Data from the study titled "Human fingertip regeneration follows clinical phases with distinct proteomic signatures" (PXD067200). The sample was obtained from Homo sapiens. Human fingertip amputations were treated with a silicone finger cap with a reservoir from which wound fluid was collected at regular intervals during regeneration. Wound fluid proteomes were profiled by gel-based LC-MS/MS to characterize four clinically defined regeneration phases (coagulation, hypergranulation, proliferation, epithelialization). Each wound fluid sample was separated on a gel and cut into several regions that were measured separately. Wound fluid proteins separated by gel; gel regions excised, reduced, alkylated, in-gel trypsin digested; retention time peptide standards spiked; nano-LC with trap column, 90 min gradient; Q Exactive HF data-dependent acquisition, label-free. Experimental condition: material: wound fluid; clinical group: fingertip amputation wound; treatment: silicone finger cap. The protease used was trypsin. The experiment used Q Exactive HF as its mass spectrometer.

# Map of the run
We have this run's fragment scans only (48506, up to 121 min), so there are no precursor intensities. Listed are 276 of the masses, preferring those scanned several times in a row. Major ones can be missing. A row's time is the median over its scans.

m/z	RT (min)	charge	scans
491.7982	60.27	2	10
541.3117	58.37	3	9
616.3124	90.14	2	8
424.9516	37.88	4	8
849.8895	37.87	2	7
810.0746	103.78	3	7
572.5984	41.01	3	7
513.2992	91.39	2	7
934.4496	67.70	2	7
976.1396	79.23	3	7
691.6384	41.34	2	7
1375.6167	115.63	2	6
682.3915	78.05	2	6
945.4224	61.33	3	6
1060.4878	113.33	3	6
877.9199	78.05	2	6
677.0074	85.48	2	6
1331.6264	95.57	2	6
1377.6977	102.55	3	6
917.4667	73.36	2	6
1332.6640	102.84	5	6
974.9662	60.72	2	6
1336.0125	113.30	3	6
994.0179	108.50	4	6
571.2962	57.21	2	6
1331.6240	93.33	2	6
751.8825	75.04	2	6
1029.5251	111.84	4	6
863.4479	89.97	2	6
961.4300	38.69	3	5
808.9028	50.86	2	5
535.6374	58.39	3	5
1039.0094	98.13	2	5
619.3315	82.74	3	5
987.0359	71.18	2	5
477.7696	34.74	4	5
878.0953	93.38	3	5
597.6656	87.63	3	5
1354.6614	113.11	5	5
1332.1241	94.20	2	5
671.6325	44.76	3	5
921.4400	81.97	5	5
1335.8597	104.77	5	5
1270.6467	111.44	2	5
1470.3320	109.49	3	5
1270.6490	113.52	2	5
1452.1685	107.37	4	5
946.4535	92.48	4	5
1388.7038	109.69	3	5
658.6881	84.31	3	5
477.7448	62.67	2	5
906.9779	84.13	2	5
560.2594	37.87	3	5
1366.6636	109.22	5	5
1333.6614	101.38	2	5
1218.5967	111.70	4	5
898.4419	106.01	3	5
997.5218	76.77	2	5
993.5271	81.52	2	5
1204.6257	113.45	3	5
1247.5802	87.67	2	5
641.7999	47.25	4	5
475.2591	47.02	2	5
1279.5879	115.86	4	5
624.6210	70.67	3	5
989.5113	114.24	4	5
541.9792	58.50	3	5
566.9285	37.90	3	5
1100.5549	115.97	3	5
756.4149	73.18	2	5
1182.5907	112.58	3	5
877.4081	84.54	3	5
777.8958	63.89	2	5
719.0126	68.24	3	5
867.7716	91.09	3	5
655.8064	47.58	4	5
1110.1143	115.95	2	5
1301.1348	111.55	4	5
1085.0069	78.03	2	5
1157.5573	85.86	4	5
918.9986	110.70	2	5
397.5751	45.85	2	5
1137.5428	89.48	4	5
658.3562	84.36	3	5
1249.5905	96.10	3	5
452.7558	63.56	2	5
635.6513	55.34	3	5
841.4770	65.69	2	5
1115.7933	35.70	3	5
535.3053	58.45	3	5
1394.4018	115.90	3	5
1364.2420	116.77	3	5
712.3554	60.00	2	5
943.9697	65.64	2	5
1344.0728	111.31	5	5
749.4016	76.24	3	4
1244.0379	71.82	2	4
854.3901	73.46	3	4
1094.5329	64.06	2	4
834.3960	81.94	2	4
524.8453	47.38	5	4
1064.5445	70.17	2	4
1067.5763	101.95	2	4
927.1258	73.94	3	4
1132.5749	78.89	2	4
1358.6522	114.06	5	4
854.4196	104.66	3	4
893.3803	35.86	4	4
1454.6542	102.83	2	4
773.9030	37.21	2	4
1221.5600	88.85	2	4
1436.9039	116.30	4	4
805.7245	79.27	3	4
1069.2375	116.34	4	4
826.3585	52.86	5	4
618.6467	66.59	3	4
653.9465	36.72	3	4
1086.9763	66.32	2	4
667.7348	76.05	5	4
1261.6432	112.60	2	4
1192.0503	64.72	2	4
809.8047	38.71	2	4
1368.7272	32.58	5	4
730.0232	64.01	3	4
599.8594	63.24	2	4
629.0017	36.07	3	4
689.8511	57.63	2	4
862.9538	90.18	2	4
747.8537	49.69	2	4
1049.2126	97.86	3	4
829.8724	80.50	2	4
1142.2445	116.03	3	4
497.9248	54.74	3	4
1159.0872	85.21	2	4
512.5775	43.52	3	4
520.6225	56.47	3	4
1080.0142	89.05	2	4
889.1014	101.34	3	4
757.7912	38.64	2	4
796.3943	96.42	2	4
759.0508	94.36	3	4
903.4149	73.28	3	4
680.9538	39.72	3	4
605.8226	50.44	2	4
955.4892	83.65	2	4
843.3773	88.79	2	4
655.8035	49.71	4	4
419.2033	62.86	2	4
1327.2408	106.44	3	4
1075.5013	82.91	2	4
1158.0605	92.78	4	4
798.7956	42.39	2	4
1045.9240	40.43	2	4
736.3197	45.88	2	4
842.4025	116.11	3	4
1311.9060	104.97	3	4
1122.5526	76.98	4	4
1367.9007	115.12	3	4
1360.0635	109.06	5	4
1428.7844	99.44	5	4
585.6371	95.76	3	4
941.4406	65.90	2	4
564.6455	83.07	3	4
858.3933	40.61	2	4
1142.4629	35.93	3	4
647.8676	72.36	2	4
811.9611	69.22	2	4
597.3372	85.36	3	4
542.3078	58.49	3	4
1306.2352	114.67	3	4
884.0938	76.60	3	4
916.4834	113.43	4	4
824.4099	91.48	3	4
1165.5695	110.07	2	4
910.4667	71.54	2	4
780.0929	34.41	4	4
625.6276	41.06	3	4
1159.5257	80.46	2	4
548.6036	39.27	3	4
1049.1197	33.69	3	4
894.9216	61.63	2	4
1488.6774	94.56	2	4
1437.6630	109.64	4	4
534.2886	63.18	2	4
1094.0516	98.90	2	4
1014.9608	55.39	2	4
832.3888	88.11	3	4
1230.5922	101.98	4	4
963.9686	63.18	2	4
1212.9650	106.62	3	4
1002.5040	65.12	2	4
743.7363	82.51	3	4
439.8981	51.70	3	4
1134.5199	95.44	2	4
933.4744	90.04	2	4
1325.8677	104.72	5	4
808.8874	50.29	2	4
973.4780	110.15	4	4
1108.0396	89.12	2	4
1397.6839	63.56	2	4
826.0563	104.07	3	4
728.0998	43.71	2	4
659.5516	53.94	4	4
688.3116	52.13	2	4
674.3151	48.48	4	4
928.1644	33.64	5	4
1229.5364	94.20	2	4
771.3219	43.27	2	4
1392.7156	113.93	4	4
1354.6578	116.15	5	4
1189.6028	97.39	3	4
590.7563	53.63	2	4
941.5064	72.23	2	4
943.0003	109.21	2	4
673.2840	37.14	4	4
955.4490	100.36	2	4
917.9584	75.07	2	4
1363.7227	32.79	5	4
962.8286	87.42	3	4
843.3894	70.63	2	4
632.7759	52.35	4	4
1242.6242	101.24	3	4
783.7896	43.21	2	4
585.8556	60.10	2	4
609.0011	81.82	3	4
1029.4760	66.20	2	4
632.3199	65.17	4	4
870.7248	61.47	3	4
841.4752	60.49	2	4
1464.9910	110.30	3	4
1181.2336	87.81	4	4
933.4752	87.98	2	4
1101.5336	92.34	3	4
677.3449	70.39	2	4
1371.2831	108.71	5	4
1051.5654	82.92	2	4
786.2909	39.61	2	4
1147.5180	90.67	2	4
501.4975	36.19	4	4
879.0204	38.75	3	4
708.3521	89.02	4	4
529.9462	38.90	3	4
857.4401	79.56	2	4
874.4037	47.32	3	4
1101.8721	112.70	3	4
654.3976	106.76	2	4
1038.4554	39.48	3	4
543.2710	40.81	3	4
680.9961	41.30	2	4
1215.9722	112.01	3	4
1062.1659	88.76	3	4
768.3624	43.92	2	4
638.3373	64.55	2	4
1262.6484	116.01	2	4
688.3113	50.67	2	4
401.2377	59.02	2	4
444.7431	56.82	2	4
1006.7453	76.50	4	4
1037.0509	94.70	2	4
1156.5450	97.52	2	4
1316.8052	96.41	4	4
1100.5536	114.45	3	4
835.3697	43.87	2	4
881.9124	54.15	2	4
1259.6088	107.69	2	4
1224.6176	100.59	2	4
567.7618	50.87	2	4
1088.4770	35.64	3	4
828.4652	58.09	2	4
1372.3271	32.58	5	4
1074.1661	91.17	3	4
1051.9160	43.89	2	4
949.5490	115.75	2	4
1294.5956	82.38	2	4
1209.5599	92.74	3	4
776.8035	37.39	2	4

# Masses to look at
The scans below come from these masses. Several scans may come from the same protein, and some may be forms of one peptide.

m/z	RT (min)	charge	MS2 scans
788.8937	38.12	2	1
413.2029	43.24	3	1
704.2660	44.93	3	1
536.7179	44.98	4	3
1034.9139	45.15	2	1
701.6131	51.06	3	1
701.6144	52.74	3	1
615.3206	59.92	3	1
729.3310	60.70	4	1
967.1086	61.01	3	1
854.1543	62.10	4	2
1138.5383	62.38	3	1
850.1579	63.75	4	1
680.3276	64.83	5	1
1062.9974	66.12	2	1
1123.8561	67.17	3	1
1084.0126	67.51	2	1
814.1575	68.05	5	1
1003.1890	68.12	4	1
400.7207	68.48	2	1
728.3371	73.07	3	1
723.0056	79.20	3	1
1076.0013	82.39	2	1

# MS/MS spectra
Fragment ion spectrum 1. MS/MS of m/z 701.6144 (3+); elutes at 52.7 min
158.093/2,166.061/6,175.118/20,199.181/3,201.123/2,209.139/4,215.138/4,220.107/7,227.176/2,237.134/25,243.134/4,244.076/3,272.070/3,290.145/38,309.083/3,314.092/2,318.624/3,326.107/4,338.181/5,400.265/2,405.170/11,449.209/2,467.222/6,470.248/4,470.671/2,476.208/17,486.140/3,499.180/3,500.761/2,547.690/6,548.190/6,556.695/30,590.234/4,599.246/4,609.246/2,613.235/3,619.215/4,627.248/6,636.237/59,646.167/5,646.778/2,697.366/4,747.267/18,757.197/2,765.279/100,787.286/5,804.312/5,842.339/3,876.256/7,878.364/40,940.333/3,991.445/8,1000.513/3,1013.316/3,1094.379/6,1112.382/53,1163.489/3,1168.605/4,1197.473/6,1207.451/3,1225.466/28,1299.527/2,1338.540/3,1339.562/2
Proposed peptides:
#1 VHTEC[+57.0215]C[+57.0215]H[+15.9949]GDLLEC[+57.0215]ADDR, 90%
Explained peaks:
mz,ion
175.118,y1+
290.145,y2+
405.170,y3+
476.208,y4+
636.237,y5+
318.624,y5++
765.279,y6+
878.364,y7+
991.445,y8+
1163.489,y10+
237.134,b2+
338.181,b3+
467.222,b4+
627.248,b5+
787.286,b6+
940.333,b7+
470.671,b7++
499.180,b8++
1112.382,b9+
556.695,b9++
1225.466,b10+
613.235,b10++
1338.540,b11+
158.093,y1-NH3+
619.215,y5-NH3+
747.267,y6-H2O+
1299.527,y11-NH3+
449.209,b4-H2O+
609.246,b5-H2O+
1094.379,b9-H2O+
547.690,b9-H2O++
1207.451,b10-H2O+
209.139,a2+
1197.473,a10+
199.181,internal-LL-CO
215.138,internal-LE-CO
227.176,internal-LL
243.134,internal-LE
314.092,internal-C[+57.0215]H[+15.9949]
326.107,internal-H[+15.9949]GD
486.140,internal-C[+57.0215]H[+15.9949]GD
548.190,b9-H2O++ isotope

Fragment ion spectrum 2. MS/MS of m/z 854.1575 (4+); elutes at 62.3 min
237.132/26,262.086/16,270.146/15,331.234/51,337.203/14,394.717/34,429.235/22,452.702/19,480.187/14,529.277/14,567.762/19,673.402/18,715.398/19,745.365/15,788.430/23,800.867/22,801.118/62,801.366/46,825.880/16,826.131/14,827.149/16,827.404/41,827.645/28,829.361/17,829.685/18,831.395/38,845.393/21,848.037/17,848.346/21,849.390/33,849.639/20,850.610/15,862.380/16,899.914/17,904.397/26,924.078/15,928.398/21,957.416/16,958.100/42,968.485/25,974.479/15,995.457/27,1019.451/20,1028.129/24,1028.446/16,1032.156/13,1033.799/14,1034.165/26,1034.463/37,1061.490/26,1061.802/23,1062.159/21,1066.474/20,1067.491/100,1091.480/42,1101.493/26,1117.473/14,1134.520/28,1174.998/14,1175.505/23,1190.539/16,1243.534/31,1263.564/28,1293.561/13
Proposed peptides:
#1 LVTDLTK[+58.0055]VHTEC[+57.0215]C[+57.0215]HGDLLEC[+57.0215]ADDRADLAK, 35%
Explained peaks:
mz,ion
331.234,y3+
673.402,y6+
337.203,y6++
788.430,y7+
394.717,y7++
974.479,y9+
1134.520,y10+
567.762,y10++
1263.564,y11+
745.365,y13++
831.395,y15++
899.914,y16++
1174.998,y20++
1243.534,y21++
829.361,y21+++
862.380,y22+++
958.100,y24+++
801.118,y27++++
825.880,y28++++
429.235,b4+
1028.446,b26+++
1117.473,y10-NH3+
1067.491,b18-NH3++
849.639,precursor-H2O++++
801.366,y27++++ isotope
826.131,y28++++ isotope
1175.505,y20++ isotope

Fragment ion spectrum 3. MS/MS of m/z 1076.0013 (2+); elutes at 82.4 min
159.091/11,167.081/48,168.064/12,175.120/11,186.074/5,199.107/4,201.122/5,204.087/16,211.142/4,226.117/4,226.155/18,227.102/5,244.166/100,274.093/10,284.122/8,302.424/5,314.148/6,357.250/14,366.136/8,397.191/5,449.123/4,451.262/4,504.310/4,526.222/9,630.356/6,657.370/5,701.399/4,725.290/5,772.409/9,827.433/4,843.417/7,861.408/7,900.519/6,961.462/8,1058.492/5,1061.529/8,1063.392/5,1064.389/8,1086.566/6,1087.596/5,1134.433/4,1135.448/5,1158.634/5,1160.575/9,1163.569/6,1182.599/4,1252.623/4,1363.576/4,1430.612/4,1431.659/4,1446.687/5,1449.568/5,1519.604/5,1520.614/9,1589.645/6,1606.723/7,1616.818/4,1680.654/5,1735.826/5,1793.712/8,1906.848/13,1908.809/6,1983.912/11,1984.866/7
Proposed peptides:
#1 [+26.0157]-AAFTEC[+57.0215]C[+57.0215]QAADKAAC[+57.0215]LLPK, 35%
Explained peaks:
mz,ion
244.166,y2+
357.250,y3+
630.356,y5+
701.399,y6+
900.519,y8+
226.155,y2-H2O+
449.123,internal-C[+57.0215]C[+57.0215]Q

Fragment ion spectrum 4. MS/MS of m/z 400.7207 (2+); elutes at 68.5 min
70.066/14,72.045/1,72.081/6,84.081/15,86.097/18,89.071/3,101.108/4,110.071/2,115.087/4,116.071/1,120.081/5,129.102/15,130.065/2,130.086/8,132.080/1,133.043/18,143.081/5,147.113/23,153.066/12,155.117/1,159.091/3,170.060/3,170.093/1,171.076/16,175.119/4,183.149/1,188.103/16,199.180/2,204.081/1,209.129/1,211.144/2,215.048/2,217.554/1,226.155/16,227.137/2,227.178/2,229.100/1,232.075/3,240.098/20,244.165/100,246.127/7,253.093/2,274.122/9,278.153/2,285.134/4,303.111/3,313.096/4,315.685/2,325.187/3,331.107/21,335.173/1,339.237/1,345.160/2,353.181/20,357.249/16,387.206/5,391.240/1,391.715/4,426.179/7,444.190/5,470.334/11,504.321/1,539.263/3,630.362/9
Proposed peptides:
#1 [+27.9949]-AAC[+57.0215]LLPK, 85%
Explained peaks:
mz,ion
147.113,y1+
244.165,y2+
357.249,y3+
470.334,y4+
630.362,y5+
315.685,y5++
171.076,b2+
331.107,b3+
444.190,b4+
129.102,y1-H2O+
130.086,y1-NH3+
226.155,y2-H2O+
227.137,y2-NH3+
339.237,y3-H2O+
153.066,b2-H2O+
313.096,b3-H2O+
426.179,b4-H2O+
539.263,b5-H2O+
72.045,a1+
143.081,a2+
303.111,a3+
391.715,precursor-H2O++
183.149,internal-LP-CO
204.081,internal-AC[+57.0215]-CO
211.144,internal-LP
232.075,internal-AC[+57.0215]
246.127,internal-C[+57.0215]L-CO
274.122,internal-C[+57.0215]L
345.160,internal-AC[+57.0215]L
387.206,internal-C[+57.0215]LL
70.066,imm. P
84.081,imm. K-NH3
86.097,imm. L/I
101.108,imm. K
133.043,imm. C(cam)

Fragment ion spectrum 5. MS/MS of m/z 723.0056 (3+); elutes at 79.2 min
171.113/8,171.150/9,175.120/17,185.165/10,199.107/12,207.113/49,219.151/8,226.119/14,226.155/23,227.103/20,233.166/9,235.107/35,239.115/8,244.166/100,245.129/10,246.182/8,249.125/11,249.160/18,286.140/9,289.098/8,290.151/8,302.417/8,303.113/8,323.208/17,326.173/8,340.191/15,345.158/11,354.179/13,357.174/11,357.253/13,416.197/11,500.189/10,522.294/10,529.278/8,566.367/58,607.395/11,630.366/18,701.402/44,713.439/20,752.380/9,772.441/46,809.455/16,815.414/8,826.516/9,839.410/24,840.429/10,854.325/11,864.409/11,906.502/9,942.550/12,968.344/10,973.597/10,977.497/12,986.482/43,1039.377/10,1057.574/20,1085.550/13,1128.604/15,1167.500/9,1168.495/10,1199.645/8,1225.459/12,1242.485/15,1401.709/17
Relative to scan 4, the neutral mass is about 1366.57 Da heavier. Recurring here: scan 4's y2+, y3+ and y5+.
Proposed peptides:
#1 AAFTEC[+57.0215]C[+57.0215]QAADK[+42.0106]AAC[+57.0215]LLPK, 90%
Explained peaks:
mz,ion
244.166,y2+
357.253,y3+
630.366,y5+
701.402,y6+
772.441,y7+
942.550,y8+
1057.574,y9+
1128.604,y10+
1199.645,y11+
290.151,b3+
968.344,b8+
1225.459,b11+
226.155,y2-H2O+
303.113,internal-AAC[+57.0215]
345.158,internal-AC[+57.0215]L
357.174,internal-ADK[+42.0106]
416.197,internal-AAC[+57.0215]L

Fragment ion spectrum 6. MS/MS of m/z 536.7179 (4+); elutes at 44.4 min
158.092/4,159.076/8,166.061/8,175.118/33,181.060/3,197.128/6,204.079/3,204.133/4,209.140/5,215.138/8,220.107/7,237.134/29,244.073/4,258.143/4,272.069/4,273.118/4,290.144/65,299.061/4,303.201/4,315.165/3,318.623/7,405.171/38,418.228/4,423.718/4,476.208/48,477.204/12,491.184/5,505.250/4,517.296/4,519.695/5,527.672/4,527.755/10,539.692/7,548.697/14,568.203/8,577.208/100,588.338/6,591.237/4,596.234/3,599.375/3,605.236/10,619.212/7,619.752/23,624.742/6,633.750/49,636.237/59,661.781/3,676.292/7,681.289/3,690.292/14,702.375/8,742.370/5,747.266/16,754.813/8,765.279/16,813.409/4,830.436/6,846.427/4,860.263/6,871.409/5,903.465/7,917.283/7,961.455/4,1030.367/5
Compared with scan 1, the neutral mass is about 41.02 Da heavier. Shared peaks include that scan's b2+, y1+, y2+, y3+, y4+, y5+, y5++ and y6+. Shifted by that mass, divided by the ion's charge: that scan's b7++ to 491.184, b8++ to 519.695, b9++ to 577.208, b10++ to 633.750.
Proposed peptides:
#1 VHTEC[+57.0215]C[+57.0215]H[+57.0215]GDLLEC[+57.0215]ADDR, 60%
#2 VHTE[+57.0215]C[+57.0215]C[+57.0215]HGDLLEC[+57.0215]ADDR, 10%
Explained peaks under the best match:
mz,ion
175.118,y1+
290.144,y2+
405.171,y3+
476.208,y4+
636.237,y5+
318.623,y5++
765.279,y6+
237.134,b2+
491.184,b7++
519.695,b8++
577.208,b9++
633.750,b10++
690.292,b11++
754.813,b12++
158.092,y1-NH3+
273.118,y2-NH3+
619.212,y5-NH3+
747.266,y6-H2O+
568.203,b9-H2O++
624.742,b10-H2O++
681.289,b11-H2O++
209.140,a2+

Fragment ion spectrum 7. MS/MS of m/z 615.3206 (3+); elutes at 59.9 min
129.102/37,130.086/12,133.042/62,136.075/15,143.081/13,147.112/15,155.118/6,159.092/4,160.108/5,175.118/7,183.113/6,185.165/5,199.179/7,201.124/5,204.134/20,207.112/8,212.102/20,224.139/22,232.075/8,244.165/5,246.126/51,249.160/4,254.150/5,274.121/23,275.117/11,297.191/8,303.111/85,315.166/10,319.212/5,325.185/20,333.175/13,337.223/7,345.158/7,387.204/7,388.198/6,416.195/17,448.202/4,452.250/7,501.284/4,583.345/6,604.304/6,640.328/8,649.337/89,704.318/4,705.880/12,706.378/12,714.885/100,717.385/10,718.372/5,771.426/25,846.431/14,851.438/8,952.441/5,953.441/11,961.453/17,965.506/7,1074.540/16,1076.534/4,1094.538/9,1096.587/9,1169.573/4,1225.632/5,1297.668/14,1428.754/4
Proposed peptides:
#1 AAC[+57.0215]LLP[+15.9949]KLDELRDEGK, 75%
Explained peaks:
mz,ion
147.112,y1+
204.134,y2+
333.175,y3+
448.202,y4+
604.304,y5+
717.385,y6+
846.431,y7+
961.453,y8+
1074.540,y9+
1428.754,y12+
714.885,y12++
771.426,y13++
851.438,y14++
143.081,b2+
303.111,b3+
416.195,b4+
129.102,y1-H2O+
130.086,y1-NH3+
315.166,y3-H2O+
1297.668,y11-H2O+
649.337,y11-H2O++
705.880,y12-H2O++
706.378,y12-NH3++
275.117,a3+
388.198,a4+
232.075,internal-AC[+57.0215]
246.126,internal-C[+57.0215]L-CO
274.121,internal-C[+57.0215]L
345.158,internal-AC[+57.0215]L
387.204,internal-C[+57.0215]LL
133.042,imm. C(cam)

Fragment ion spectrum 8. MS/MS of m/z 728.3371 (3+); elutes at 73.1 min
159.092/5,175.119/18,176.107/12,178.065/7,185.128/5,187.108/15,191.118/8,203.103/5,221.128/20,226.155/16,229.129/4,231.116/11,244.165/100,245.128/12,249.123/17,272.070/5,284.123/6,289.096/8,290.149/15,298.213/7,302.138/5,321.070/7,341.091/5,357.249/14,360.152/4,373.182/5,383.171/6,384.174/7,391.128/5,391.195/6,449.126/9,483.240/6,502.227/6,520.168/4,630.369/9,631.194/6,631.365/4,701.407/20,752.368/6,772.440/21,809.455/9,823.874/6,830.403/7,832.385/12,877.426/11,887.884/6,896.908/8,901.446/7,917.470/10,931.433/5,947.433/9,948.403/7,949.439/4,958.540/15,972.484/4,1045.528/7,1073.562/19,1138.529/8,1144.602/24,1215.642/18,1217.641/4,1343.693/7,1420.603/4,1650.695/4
Relative to scan 5, this peptide measures about 15.99 Da heavier. The peaks in common include scan 5's b3+, y2+, y3+, y5+, y6+ and y7+. Moved by the same mass: that scan's y8+ to 958.540, y9+ to 1073.562, y10+ to 1144.602, y11+ to 1215.642.
Proposed peptides:
#1 AAFTEC[+57.0215]C[+57.0215]QAADK[+58.0055]AAC[+57.0215]LLPK, 75%
Explained peaks:
mz,ion
244.165,y2+
357.249,y3+
630.369,y5+
701.407,y6+
772.440,y7+
958.540,y8+
1073.562,y9+
1144.602,y10+
1215.642,y11+
1343.693,y12+
752.368,y13++
832.385,y14++
896.908,y15++
947.433,y16++
290.149,b3+
391.195,b4+
226.155,y2-H2O+
823.874,y14-NH3++
373.182,b4-H2O+
502.227,b5-H2O+
221.128,internal-FT-CO
249.123,internal-FT
289.096,internal-C[+57.0215]Q
321.070,internal-C[+57.0215]C[+57.0215]
391.128,internal-TEC[+57.0215]
449.126,internal-C[+57.0215]C[+57.0215]Q
520.168,internal-C[+57.0215]C[+57.0215]QA

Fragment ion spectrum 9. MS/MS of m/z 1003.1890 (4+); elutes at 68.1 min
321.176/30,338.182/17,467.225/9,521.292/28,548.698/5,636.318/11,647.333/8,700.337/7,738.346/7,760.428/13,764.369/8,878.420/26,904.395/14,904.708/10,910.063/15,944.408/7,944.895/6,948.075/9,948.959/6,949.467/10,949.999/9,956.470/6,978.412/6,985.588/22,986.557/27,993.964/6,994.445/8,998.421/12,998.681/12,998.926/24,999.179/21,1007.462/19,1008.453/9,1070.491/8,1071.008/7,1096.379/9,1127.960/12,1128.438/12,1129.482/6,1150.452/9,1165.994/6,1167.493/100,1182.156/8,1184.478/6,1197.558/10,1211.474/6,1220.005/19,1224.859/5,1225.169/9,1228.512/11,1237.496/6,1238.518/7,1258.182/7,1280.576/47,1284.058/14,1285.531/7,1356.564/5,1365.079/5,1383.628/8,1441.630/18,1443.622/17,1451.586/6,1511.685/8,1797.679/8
Proposed peptides:
#1 VHTEC[+57.0215]C[+57.0215]HGDLLEC[+57.0215]ADDRADLAKYIC[+57.0215]ENQDSISSK, 99%
Explained peaks:
mz,ion
321.176,y3+
521.292,y5+
636.318,y6+
764.369,y7+
878.420,y8+
1007.462,y9+
1167.493,y10+
1280.576,y11+
1443.622,y12+
738.346,y19+++
1224.859,y31+++
338.182,b3+
467.225,b4+
1096.379,b9+
548.698,b9++
1451.586,b12+
1797.679,b15+
1127.960,b19++
1184.478,b20++
1220.005,b21++
1284.058,b22++
1150.452,y10-NH3+
1356.564,b23-H2O++
998.681,precursor-H2O++++
998.926,precursor-NH3++++
999.179,precursor-NH3++++ isotope

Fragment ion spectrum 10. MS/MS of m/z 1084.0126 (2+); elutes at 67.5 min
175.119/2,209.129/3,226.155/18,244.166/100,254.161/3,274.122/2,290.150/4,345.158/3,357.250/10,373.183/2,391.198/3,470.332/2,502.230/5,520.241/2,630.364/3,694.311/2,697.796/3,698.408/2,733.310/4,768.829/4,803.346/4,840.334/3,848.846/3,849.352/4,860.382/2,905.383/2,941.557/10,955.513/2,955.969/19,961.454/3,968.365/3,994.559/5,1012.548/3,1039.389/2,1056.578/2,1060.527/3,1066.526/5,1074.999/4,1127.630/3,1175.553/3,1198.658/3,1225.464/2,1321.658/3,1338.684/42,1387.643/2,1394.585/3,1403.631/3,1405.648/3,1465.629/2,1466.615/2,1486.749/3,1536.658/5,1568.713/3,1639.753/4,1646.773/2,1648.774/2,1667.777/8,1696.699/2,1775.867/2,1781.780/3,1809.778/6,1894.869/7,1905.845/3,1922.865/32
Same neutral mass as scan 5, at another charge, but 12 min earlier. A modification may sit on another residue here, which would move the fragments between the two sites. Shared peaks include scan 5's b3+, b8+, b11+, y2+, y3+ and y5+.
Proposed peptides:
#1 AAFTEC[+57.0215]C[+57.0215]QAADK[+42.0470]AAC[+57.0215]LLPK, 85%
Explained peaks:
mz,ion
244.166,y2+
357.250,y3+
470.332,y4+
630.364,y5+
290.150,b3+
391.198,b4+
520.241,b5+
968.365,b8+
1039.389,b9+
1225.464,b11+
849.352,b15++
226.155,y2-H2O+
373.183,b4-H2O+
502.230,b5-H2O+
1905.845,b17-H2O+
345.158,internal-AC[+57.0215]L

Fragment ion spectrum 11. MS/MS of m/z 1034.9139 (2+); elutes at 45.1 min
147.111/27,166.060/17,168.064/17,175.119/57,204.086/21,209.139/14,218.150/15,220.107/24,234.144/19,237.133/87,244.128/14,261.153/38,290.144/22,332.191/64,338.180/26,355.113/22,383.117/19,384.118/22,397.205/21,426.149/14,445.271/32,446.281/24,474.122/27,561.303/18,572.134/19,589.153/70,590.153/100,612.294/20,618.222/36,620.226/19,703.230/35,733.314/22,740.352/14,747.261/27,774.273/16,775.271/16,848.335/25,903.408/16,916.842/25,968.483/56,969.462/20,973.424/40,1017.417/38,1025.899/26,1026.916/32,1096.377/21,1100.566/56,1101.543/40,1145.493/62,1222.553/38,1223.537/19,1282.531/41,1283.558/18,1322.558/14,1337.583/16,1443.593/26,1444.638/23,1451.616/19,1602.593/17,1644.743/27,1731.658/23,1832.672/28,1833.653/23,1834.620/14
Compared with scan 1, the neutral mass is about 34.01 Da lighter. Recurring here: that scan's b2+, b3+, y1+ and y2+.
Proposed peptides:
#1 VHTEC[+57.0215]C[+57.0215]HGDLLEC[+57.0215]AD[-18.0106]DR, 85%
Explained peaks:
mz,ion
175.119,y1+
290.144,y2+
618.222,y5+
747.261,y6+
973.424,y8+
1145.493,y10+
1282.531,y11+
1602.593,y13+
1731.658,y14+
1832.672,y15+
916.842,y15++
237.133,b2+
338.180,b3+
1096.377,b9+
1322.558,b11+
1451.616,b12+
209.139,a2+
1025.899,precursor-H2O++
355.113,internal-C[+57.0215]HG

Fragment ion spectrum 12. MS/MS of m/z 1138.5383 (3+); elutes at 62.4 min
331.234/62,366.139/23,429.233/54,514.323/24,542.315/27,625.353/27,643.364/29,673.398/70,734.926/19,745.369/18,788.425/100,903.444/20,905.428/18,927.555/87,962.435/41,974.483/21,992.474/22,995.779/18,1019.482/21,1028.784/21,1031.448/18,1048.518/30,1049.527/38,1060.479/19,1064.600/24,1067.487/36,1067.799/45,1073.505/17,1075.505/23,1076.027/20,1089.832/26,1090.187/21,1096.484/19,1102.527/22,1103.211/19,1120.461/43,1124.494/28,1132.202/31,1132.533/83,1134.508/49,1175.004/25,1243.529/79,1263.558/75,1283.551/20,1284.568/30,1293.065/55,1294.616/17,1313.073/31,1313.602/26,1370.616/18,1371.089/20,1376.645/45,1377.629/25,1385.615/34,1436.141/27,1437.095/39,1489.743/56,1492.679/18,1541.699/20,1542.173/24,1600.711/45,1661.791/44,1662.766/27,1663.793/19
Proposed peptides:
#1 LVTDLTK[+58.0055]VHTEC[+57.0215]C[+57.0215]HGDLLEC[+57.0215]ADDRADLAK, 75%
Explained peaks:
mz,ion
331.234,y3+
673.398,y6+
788.425,y7+
903.444,y8+
974.483,y9+
1134.508,y10+
1263.558,y11+
1376.645,y12+
1489.743,y13+
745.369,y13++
1661.791,y15+
1124.494,y19++
1175.004,y20++
1243.529,y21++
1293.065,y22++
429.233,b4+
542.315,b5+
643.364,b6+
905.428,b15++
1019.482,b17++
1076.027,b18++
1313.602,b22++
1371.089,b23++
1542.173,b26++
1284.568,y22-NH3++
1541.699,y26-H2O++
625.353,b6-H2O+
1067.487,b18-NH3++
514.323,a5+
1132.533,precursor-H2O+++

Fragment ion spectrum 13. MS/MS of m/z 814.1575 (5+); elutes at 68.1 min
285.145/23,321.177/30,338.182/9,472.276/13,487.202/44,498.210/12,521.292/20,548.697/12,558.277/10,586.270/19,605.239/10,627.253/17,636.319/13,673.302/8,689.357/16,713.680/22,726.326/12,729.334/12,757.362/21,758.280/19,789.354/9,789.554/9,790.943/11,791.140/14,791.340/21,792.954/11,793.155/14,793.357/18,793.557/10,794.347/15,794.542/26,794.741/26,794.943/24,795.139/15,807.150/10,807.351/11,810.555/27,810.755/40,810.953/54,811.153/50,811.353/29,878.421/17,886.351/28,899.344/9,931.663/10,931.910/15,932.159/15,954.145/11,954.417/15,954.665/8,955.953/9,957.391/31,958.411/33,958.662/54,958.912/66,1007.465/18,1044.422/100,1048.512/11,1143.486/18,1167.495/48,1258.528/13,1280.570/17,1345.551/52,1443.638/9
Proposed peptides: not identified

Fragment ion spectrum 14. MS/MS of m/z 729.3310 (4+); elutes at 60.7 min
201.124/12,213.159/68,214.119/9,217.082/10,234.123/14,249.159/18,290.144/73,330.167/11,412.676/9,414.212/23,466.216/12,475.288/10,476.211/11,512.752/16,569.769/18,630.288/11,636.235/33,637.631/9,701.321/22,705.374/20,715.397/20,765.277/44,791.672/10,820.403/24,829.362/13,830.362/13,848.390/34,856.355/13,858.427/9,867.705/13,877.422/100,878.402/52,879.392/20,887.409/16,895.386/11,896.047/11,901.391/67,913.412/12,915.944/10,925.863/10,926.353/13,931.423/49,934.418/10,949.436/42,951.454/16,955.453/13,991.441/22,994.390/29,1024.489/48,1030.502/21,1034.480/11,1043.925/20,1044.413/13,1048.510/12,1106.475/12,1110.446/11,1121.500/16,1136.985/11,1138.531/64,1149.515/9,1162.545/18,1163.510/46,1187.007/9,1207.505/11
Compared with scan 1, the neutral mass is about 811.47 Da heavier. The peaks in common include that scan's y2+, y4+, y5+, y6+, y8+ and y10+.
Proposed peptides:
#1 LVTDLTK[+57.0215]VHTEC[+57.0215]C[+57.0215]HGDLLEC[+57.0215]ADDR, 65%
Explained peaks:
mz,ion
290.144,y2+
476.211,y4+
636.235,y5+
765.277,y6+
991.441,y8+
1106.475,y9+
1163.510,y10+
925.863,y15++
994.390,y16++
1043.925,y17++
1187.007,y19++
791.672,y19+++
829.362,y20+++
867.705,y21+++
901.391,y22+++
934.418,y23+++
213.159,b2+
330.167,internal-TDL

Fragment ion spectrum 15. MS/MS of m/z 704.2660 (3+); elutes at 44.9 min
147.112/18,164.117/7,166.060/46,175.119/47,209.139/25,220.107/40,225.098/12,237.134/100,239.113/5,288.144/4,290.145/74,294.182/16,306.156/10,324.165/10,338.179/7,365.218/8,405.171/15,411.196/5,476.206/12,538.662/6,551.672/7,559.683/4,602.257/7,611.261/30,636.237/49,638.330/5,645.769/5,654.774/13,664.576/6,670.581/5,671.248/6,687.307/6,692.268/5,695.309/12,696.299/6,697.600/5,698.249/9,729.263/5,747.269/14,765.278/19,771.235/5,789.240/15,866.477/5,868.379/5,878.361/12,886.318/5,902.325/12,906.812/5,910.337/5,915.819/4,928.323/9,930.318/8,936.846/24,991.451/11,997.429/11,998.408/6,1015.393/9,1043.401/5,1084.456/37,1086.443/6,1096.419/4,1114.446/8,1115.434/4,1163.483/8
Proposed peptides: none found

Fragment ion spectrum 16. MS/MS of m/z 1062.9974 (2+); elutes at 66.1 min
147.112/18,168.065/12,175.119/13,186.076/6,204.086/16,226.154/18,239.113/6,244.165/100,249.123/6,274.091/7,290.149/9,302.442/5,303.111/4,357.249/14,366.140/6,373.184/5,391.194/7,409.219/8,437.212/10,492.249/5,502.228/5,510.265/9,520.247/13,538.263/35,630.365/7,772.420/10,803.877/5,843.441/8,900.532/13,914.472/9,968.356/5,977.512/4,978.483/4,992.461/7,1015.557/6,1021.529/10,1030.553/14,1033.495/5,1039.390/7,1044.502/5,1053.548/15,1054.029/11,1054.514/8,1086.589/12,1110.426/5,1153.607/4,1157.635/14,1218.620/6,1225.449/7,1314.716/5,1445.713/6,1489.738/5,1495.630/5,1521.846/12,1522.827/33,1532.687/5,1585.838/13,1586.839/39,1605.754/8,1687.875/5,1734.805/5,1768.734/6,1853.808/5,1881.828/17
Compared with scan 5, the neutral mass is about 42.01 Da lighter. Shared peaks include that scan's b3+, b8+, b11+, y2+, y3+ and y5+. Shifted by that mass: scan 5's y8+ to 900.532, y9+ to 1015.557, y10+ to 1086.589, y11+ to 1157.635.
Proposed peptides:
#1 AAFTEC[+57.0215]C[+57.0215]QAADKAAC[+57.0215]LLPK, 99%
Explained peaks:
mz,ion
147.112,y1+
244.165,y2+
357.249,y3+
630.365,y5+
900.532,y8+
1015.557,y9+
1086.589,y10+
1157.635,y11+
1445.713,y13+
1605.754,y14+
1734.805,y15+
290.149,b3+
391.194,b4+
520.247,b5+
968.356,b8+
1039.390,b9+
1110.426,b10+
1225.449,b11+
1495.630,b14+
1768.734,b16+
1881.828,b17+
226.154,y2-H2O+
373.184,b4-H2O+
502.228,b5-H2O+
249.123,internal-FT
303.111,internal-AAC[+57.0215]

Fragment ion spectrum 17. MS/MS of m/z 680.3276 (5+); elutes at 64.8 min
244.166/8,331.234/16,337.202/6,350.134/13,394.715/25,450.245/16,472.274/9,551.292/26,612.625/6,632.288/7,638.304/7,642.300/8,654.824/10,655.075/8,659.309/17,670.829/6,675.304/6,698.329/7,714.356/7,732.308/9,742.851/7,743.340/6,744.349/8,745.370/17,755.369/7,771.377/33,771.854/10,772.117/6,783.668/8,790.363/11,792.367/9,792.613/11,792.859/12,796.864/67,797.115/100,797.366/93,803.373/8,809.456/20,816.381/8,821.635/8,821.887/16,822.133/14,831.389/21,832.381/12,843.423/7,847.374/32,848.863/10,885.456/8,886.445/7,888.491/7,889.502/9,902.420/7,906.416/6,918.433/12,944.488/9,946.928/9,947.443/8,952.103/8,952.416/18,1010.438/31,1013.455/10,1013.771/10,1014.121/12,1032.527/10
Proposed peptides:
#1 LVTDLTK[+42.0470]VHTEC[+57.0215]C[+57.0215]HGDLLEC[+57.0215]ADDRADLAK, 30%
Explained peaks:
mz,ion
331.234,y3+
337.202,y6++
394.715,y7++
632.288,y11++
745.370,y13++
831.389,y15++
783.668,y20+++
755.369,b19+++
832.381,b21+++

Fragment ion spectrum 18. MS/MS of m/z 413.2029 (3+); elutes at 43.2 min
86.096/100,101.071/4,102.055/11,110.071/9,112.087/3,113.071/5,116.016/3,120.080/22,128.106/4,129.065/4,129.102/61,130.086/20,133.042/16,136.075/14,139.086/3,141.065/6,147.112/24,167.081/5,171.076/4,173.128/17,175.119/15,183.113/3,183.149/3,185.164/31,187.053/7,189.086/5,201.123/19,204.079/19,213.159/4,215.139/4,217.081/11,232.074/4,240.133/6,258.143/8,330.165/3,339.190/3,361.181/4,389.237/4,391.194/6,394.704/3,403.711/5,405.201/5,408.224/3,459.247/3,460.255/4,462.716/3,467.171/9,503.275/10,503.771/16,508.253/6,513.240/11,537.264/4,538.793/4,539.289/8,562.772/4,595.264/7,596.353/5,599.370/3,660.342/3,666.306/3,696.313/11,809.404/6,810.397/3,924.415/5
Proposed peptides:
#1 C[+57.0215]ASLQK[+42.0106]FGER, 20%
#2 C[+57.0215]ASIQK[+42.0106]FGER, 20%
Explained peaks under the best match:
mz,ion
175.119,y1+
361.181,y3+
508.253,y4+
403.711,y6++
460.255,y7++
503.771,y8++
539.289,y9++
232.074,b2+
660.342,y5-H2O+
394.704,y6-H2O++
133.042,a1+
204.079,a2+
86.096,imm. L/I
101.071,imm. Q
102.055,imm. E
112.087,imm. R-NH3
120.080,imm. F

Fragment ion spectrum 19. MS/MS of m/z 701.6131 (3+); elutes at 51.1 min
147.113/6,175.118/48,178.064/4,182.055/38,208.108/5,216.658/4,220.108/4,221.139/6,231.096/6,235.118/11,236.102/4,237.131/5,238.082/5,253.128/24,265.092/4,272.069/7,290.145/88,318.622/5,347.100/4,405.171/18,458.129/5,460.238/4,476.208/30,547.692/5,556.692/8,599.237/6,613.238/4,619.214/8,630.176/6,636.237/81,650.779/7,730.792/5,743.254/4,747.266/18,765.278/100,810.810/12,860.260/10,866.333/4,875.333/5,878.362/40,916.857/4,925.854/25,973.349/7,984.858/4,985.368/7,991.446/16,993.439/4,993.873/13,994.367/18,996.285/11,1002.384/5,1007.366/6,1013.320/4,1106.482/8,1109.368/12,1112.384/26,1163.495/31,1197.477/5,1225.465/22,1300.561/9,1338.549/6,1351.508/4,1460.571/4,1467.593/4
Same precursor as scan 1, but 2 min earlier. A modification may sit on another residue here, which would move the fragments between the two sites. The peaks in common include that scan's y3+, y4+, y5+, y5++, y6+, y7+, y8+ and y10+.
Proposed peptides:
#1 VH[+15.9949]TEC[+57.0215]C[+57.0215]HGDLLEC[+57.0215]ADDR, 90%
Explained peaks:
mz,ion
175.118,y1+
290.145,y2+
405.171,y3+
476.208,y4+
636.237,y5+
318.622,y5++
765.278,y6+
878.362,y7+
991.446,y8+
1106.482,y9+
1163.495,y10+
1300.561,y11+
650.779,y11++
1460.571,y12+
730.792,y12++
810.810,y13++
875.333,y14++
925.854,y15++
1002.384,y16++
253.128,b2+
1112.384,b9+
556.692,b9++
1225.465,b10+
613.238,b10++
1338.549,b11+
1467.593,b12+
619.214,y5-NH3+
747.266,y6-H2O+
866.333,y14-H2O++
916.857,y15-H2O++
993.873,y16-NH3++
235.118,b2-H2O+
547.692,b9-H2O++
1197.477,a10+
231.096,internal-TE
347.100,internal-C[+57.0215]AD
994.367,y16-NH3++ isotope

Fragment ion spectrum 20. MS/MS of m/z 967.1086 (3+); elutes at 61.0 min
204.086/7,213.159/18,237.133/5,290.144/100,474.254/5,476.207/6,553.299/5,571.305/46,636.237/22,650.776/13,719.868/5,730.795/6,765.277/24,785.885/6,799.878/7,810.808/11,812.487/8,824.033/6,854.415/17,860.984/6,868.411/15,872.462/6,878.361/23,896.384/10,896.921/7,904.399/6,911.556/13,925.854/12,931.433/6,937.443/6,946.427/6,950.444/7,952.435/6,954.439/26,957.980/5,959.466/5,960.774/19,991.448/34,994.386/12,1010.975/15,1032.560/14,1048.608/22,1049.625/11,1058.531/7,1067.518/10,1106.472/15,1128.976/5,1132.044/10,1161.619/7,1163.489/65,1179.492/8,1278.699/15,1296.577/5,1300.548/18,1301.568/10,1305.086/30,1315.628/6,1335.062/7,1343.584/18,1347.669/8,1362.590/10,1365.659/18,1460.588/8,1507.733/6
Against scan 1, this peptide measures about 796.48 Da heavier. Shared peaks include scan 1's y2+, y4+, y5+, y6+, y7+, y8+ and y10+.
Proposed peptides:
#1 LVTDLTK[+42.0106]VHTEC[+57.0215]C[+57.0215]HGDLLEC[+57.0215]ADDR, 90%
Explained peaks:
mz,ion
290.144,y2+
476.207,y4+
636.237,y5+
765.277,y6+
878.361,y7+
991.448,y8+
1106.472,y9+
1163.489,y10+
1300.548,y11+
650.776,y11++
1460.588,y12+
730.795,y12++
810.808,y13++
925.854,y15++
994.386,y16++
1128.976,y18++
1179.492,y19++
896.384,y22+++
213.159,b2+
1335.062,y22-H2O++
1032.560,b9-NH3+
1296.577,b22-H2O++
237.133,internal-VH

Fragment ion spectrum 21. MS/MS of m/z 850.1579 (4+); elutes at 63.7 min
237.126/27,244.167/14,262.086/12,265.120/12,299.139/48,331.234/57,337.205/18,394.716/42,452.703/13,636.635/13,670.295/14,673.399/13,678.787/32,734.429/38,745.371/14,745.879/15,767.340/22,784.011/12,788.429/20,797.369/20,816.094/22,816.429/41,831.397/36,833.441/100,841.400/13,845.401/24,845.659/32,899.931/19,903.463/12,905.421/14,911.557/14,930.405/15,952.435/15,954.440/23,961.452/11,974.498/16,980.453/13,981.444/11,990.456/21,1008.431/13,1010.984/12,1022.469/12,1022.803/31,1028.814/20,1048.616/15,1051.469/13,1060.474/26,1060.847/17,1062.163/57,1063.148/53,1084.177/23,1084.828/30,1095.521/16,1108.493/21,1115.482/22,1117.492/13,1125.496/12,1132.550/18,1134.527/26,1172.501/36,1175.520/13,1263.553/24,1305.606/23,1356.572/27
Relative to scan 20, this peptide measures about 498.30 Da heavier. Shifted by that mass, divided by the ion's charge: that scan's y2+ to 788.429 (y7+ here), y4+ to 974.498 (y9+ here), y5+ to 1134.527 (y10+ here), y6+ to 1263.553 (y11+ here), y11++ to 899.931 (y16++ here).
Proposed peptides:
#1 LVTDLTK[+42.0470]VHTEC[+57.0215]C[+57.0215]HGDLLEC[+57.0215]ADDRADLAK, 75%
Explained peaks:
mz,ion
331.234,y3+
673.399,y6+
337.205,y6++
788.429,y7+
394.716,y7++
903.463,y8+
974.498,y9+
1134.527,y10+
1263.553,y11+
745.371,y13++
831.397,y15++
899.931,y16++
990.456,y25+++
1028.814,y26+++
1095.521,y28+++
1132.550,b19++
1305.606,b22++
1060.847,b27+++
1117.492,y10-NH3+
1115.482,y19-H2O++
845.659,precursor-H2O++++
745.879,y13++ isotope

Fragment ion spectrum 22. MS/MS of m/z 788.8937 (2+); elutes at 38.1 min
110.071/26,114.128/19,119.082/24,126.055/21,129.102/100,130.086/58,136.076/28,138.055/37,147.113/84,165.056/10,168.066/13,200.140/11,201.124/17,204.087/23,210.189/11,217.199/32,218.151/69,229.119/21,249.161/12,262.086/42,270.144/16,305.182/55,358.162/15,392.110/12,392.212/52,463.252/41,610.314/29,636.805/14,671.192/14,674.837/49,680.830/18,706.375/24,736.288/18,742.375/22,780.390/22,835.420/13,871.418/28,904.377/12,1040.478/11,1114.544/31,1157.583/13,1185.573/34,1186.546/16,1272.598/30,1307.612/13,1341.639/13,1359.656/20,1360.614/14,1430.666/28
Proposed peptides:
#1 LDELRDEGK[+58.0055]ASSAK, 75%
Explained peaks:
mz,ion
147.113,y1+
218.151,y2+
305.182,y3+
392.212,y4+
463.252,y5+
706.375,y7+
835.420,y8+
610.314,y11++
674.837,y12++
229.119,b2+
358.162,b3+
742.375,b6+
871.418,b7+
1114.544,b9+
1185.573,b10+
1272.598,b11+
636.805,b11++
1359.656,b12+
1430.666,b13+
129.102,y1-H2O+
130.086,y1-NH3+
200.140,y2-H2O+
1341.639,b12-H2O+
201.124,a2+
1157.583,a10+
780.390,precursor-NH3++

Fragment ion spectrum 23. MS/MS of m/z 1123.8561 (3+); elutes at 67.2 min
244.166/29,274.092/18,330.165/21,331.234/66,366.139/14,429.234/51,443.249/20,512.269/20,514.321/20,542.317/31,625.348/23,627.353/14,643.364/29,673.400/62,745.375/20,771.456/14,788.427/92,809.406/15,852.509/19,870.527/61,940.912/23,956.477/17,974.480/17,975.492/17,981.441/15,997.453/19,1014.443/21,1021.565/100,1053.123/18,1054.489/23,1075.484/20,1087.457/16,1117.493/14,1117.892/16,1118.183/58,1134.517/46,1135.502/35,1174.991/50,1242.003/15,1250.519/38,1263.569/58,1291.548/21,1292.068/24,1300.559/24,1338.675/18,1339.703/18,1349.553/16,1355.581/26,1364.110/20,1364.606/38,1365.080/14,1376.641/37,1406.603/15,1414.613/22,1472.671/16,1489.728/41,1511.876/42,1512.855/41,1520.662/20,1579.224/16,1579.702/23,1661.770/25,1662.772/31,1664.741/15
Proposed peptides:
#1 LVTDLTKVHTE[+14.0157]C[+57.0215]C[+57.0215]HGDLLEC[+57.0215]ADDRADLAK, 65%
Explained peaks:
mz,ion
331.234,y3+
673.400,y6+
788.427,y7+
974.480,y9+
1134.517,y10+
1263.569,y11+
1376.641,y12+
1489.728,y13+
745.375,y13++
1661.770,y15+
1250.519,y21++
1364.110,y23++
1414.613,y24++
1579.224,y27++
429.234,b4+
542.317,b5+
643.364,b6+
771.456,b7+
870.527,b8+
956.477,y9-H2O+
1117.493,y10-NH3+
1242.003,y21-NH3++
1291.548,y22-NH3++
1355.581,y23-NH3++
625.348,b6-H2O+
852.509,b8-H2O+
514.321,a5+
1118.183,precursor-NH3+++
330.165,internal-TDL
975.492,y9+ isotope
1364.606,y23++ isotope
1662.772,y15+ isotope

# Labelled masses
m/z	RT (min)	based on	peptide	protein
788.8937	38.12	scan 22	LDELRDEGK[+58.0055]ASSAK (uncertain)	ALB, if the peptide is right
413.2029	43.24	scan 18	C[+57.0215]ASLQK[+42.0106]FGER (only a guess)	ALB, if the peptide is right
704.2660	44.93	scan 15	not assigned	-
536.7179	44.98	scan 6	VHTEC[+57.0215]C[+57.0215]H[+57.0215]GDLLEC[+57.0215]ADDR (uncertain)	ALB, if the peptide is right
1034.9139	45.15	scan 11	VHTEC[+57.0215]C[+57.0215]HGDLLEC[+57.0215]AD[-18.0106]DR	ALB
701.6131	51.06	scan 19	VH[+15.9949]TEC[+57.0215]C[+57.0215]HGDLLEC[+57.0215]ADDR	ALB
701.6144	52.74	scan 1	VHTEC[+57.0215]C[+57.0215]H[+15.9949]GDLLEC[+57.0215]ADDR	ALB
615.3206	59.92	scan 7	AAC[+57.0215]LLP[+15.9949]KLDELRDEGK (uncertain)	ALB, if the peptide is right
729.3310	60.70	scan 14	LVTDLTK[+57.0215]VHTEC[+57.0215]C[+57.0215]HGDLLEC[+57.0215]ADDR (uncertain)	ALB, if the peptide is right
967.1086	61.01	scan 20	LVTDLTK[+42.0106]VHTEC[+57.0215]C[+57.0215]HGDLLEC[+57.0215]ADDR	ALB
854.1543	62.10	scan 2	LVTDLTK[+58.0055]VHTEC[+57.0215]C[+57.0215]HGDLLEC[+57.0215]ADDRADLAK (only a guess)	ALB, if the peptide is right
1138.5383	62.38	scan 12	LVTDLTK[+58.0055]VHTEC[+57.0215]C[+57.0215]HGDLLEC[+57.0215]ADDRADLAK (uncertain)	ALB, if the peptide is right
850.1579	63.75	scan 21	LVTDLTK[+42.0470]VHTEC[+57.0215]C[+57.0215]HGDLLEC[+57.0215]ADDRADLAK (uncertain)	ALB, if the peptide is right
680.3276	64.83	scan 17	LVTDLTK[+42.0470]VHTEC[+57.0215]C[+57.0215]HGDLLEC[+57.0215]ADDRADLAK (only a guess)	ALB, if the peptide is right
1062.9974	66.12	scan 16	AAFTEC[+57.0215]C[+57.0215]QAADKAAC[+57.0215]LLPK	ALB
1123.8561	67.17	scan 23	LVTDLTKVHTE[+14.0157]C[+57.0215]C[+57.0215]HGDLLEC[+57.0215]ADDRADLAK (uncertain)	ALB, if the peptide is right
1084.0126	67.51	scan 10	AAFTEC[+57.0215]C[+57.0215]QAADK[+42.0470]AAC[+57.0215]LLPK	ALB
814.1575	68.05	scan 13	not assigned	-
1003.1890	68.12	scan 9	VHTEC[+57.0215]C[+57.0215]HGDLLEC[+57.0215]ADDRADLAKYIC[+57.0215]ENQDSISSK	ALB
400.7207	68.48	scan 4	[+27.9949]-AAC[+57.0215]LLPK	ALB
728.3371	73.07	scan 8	AAFTEC[+57.0215]C[+57.0215]QAADK[+58.0055]AAC[+57.0215]LLPK (uncertain)	ALB, if the peptide is right
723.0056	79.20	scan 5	AAFTEC[+57.0215]C[+57.0215]QAADK[+42.0106]AAC[+57.0215]LLPK	ALB
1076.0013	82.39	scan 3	[+26.0157]-AAFTEC[+57.0215]C[+57.0215]QAADKAAC[+57.0215]LLPK (only a guess)	ALB, if the peptide is right

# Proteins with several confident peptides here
- Scans 1, 4, 5, 9, 10, 11, 16, 19 and 20: 5 peptides of Albumin (ALB, P02768). These scans cover residues 187-205 and 258-298 of its 609 residues. Scans 2, 3, 6, 7, 8, 12, 14, 17, 18, 21, 22 and 23 may belong here too.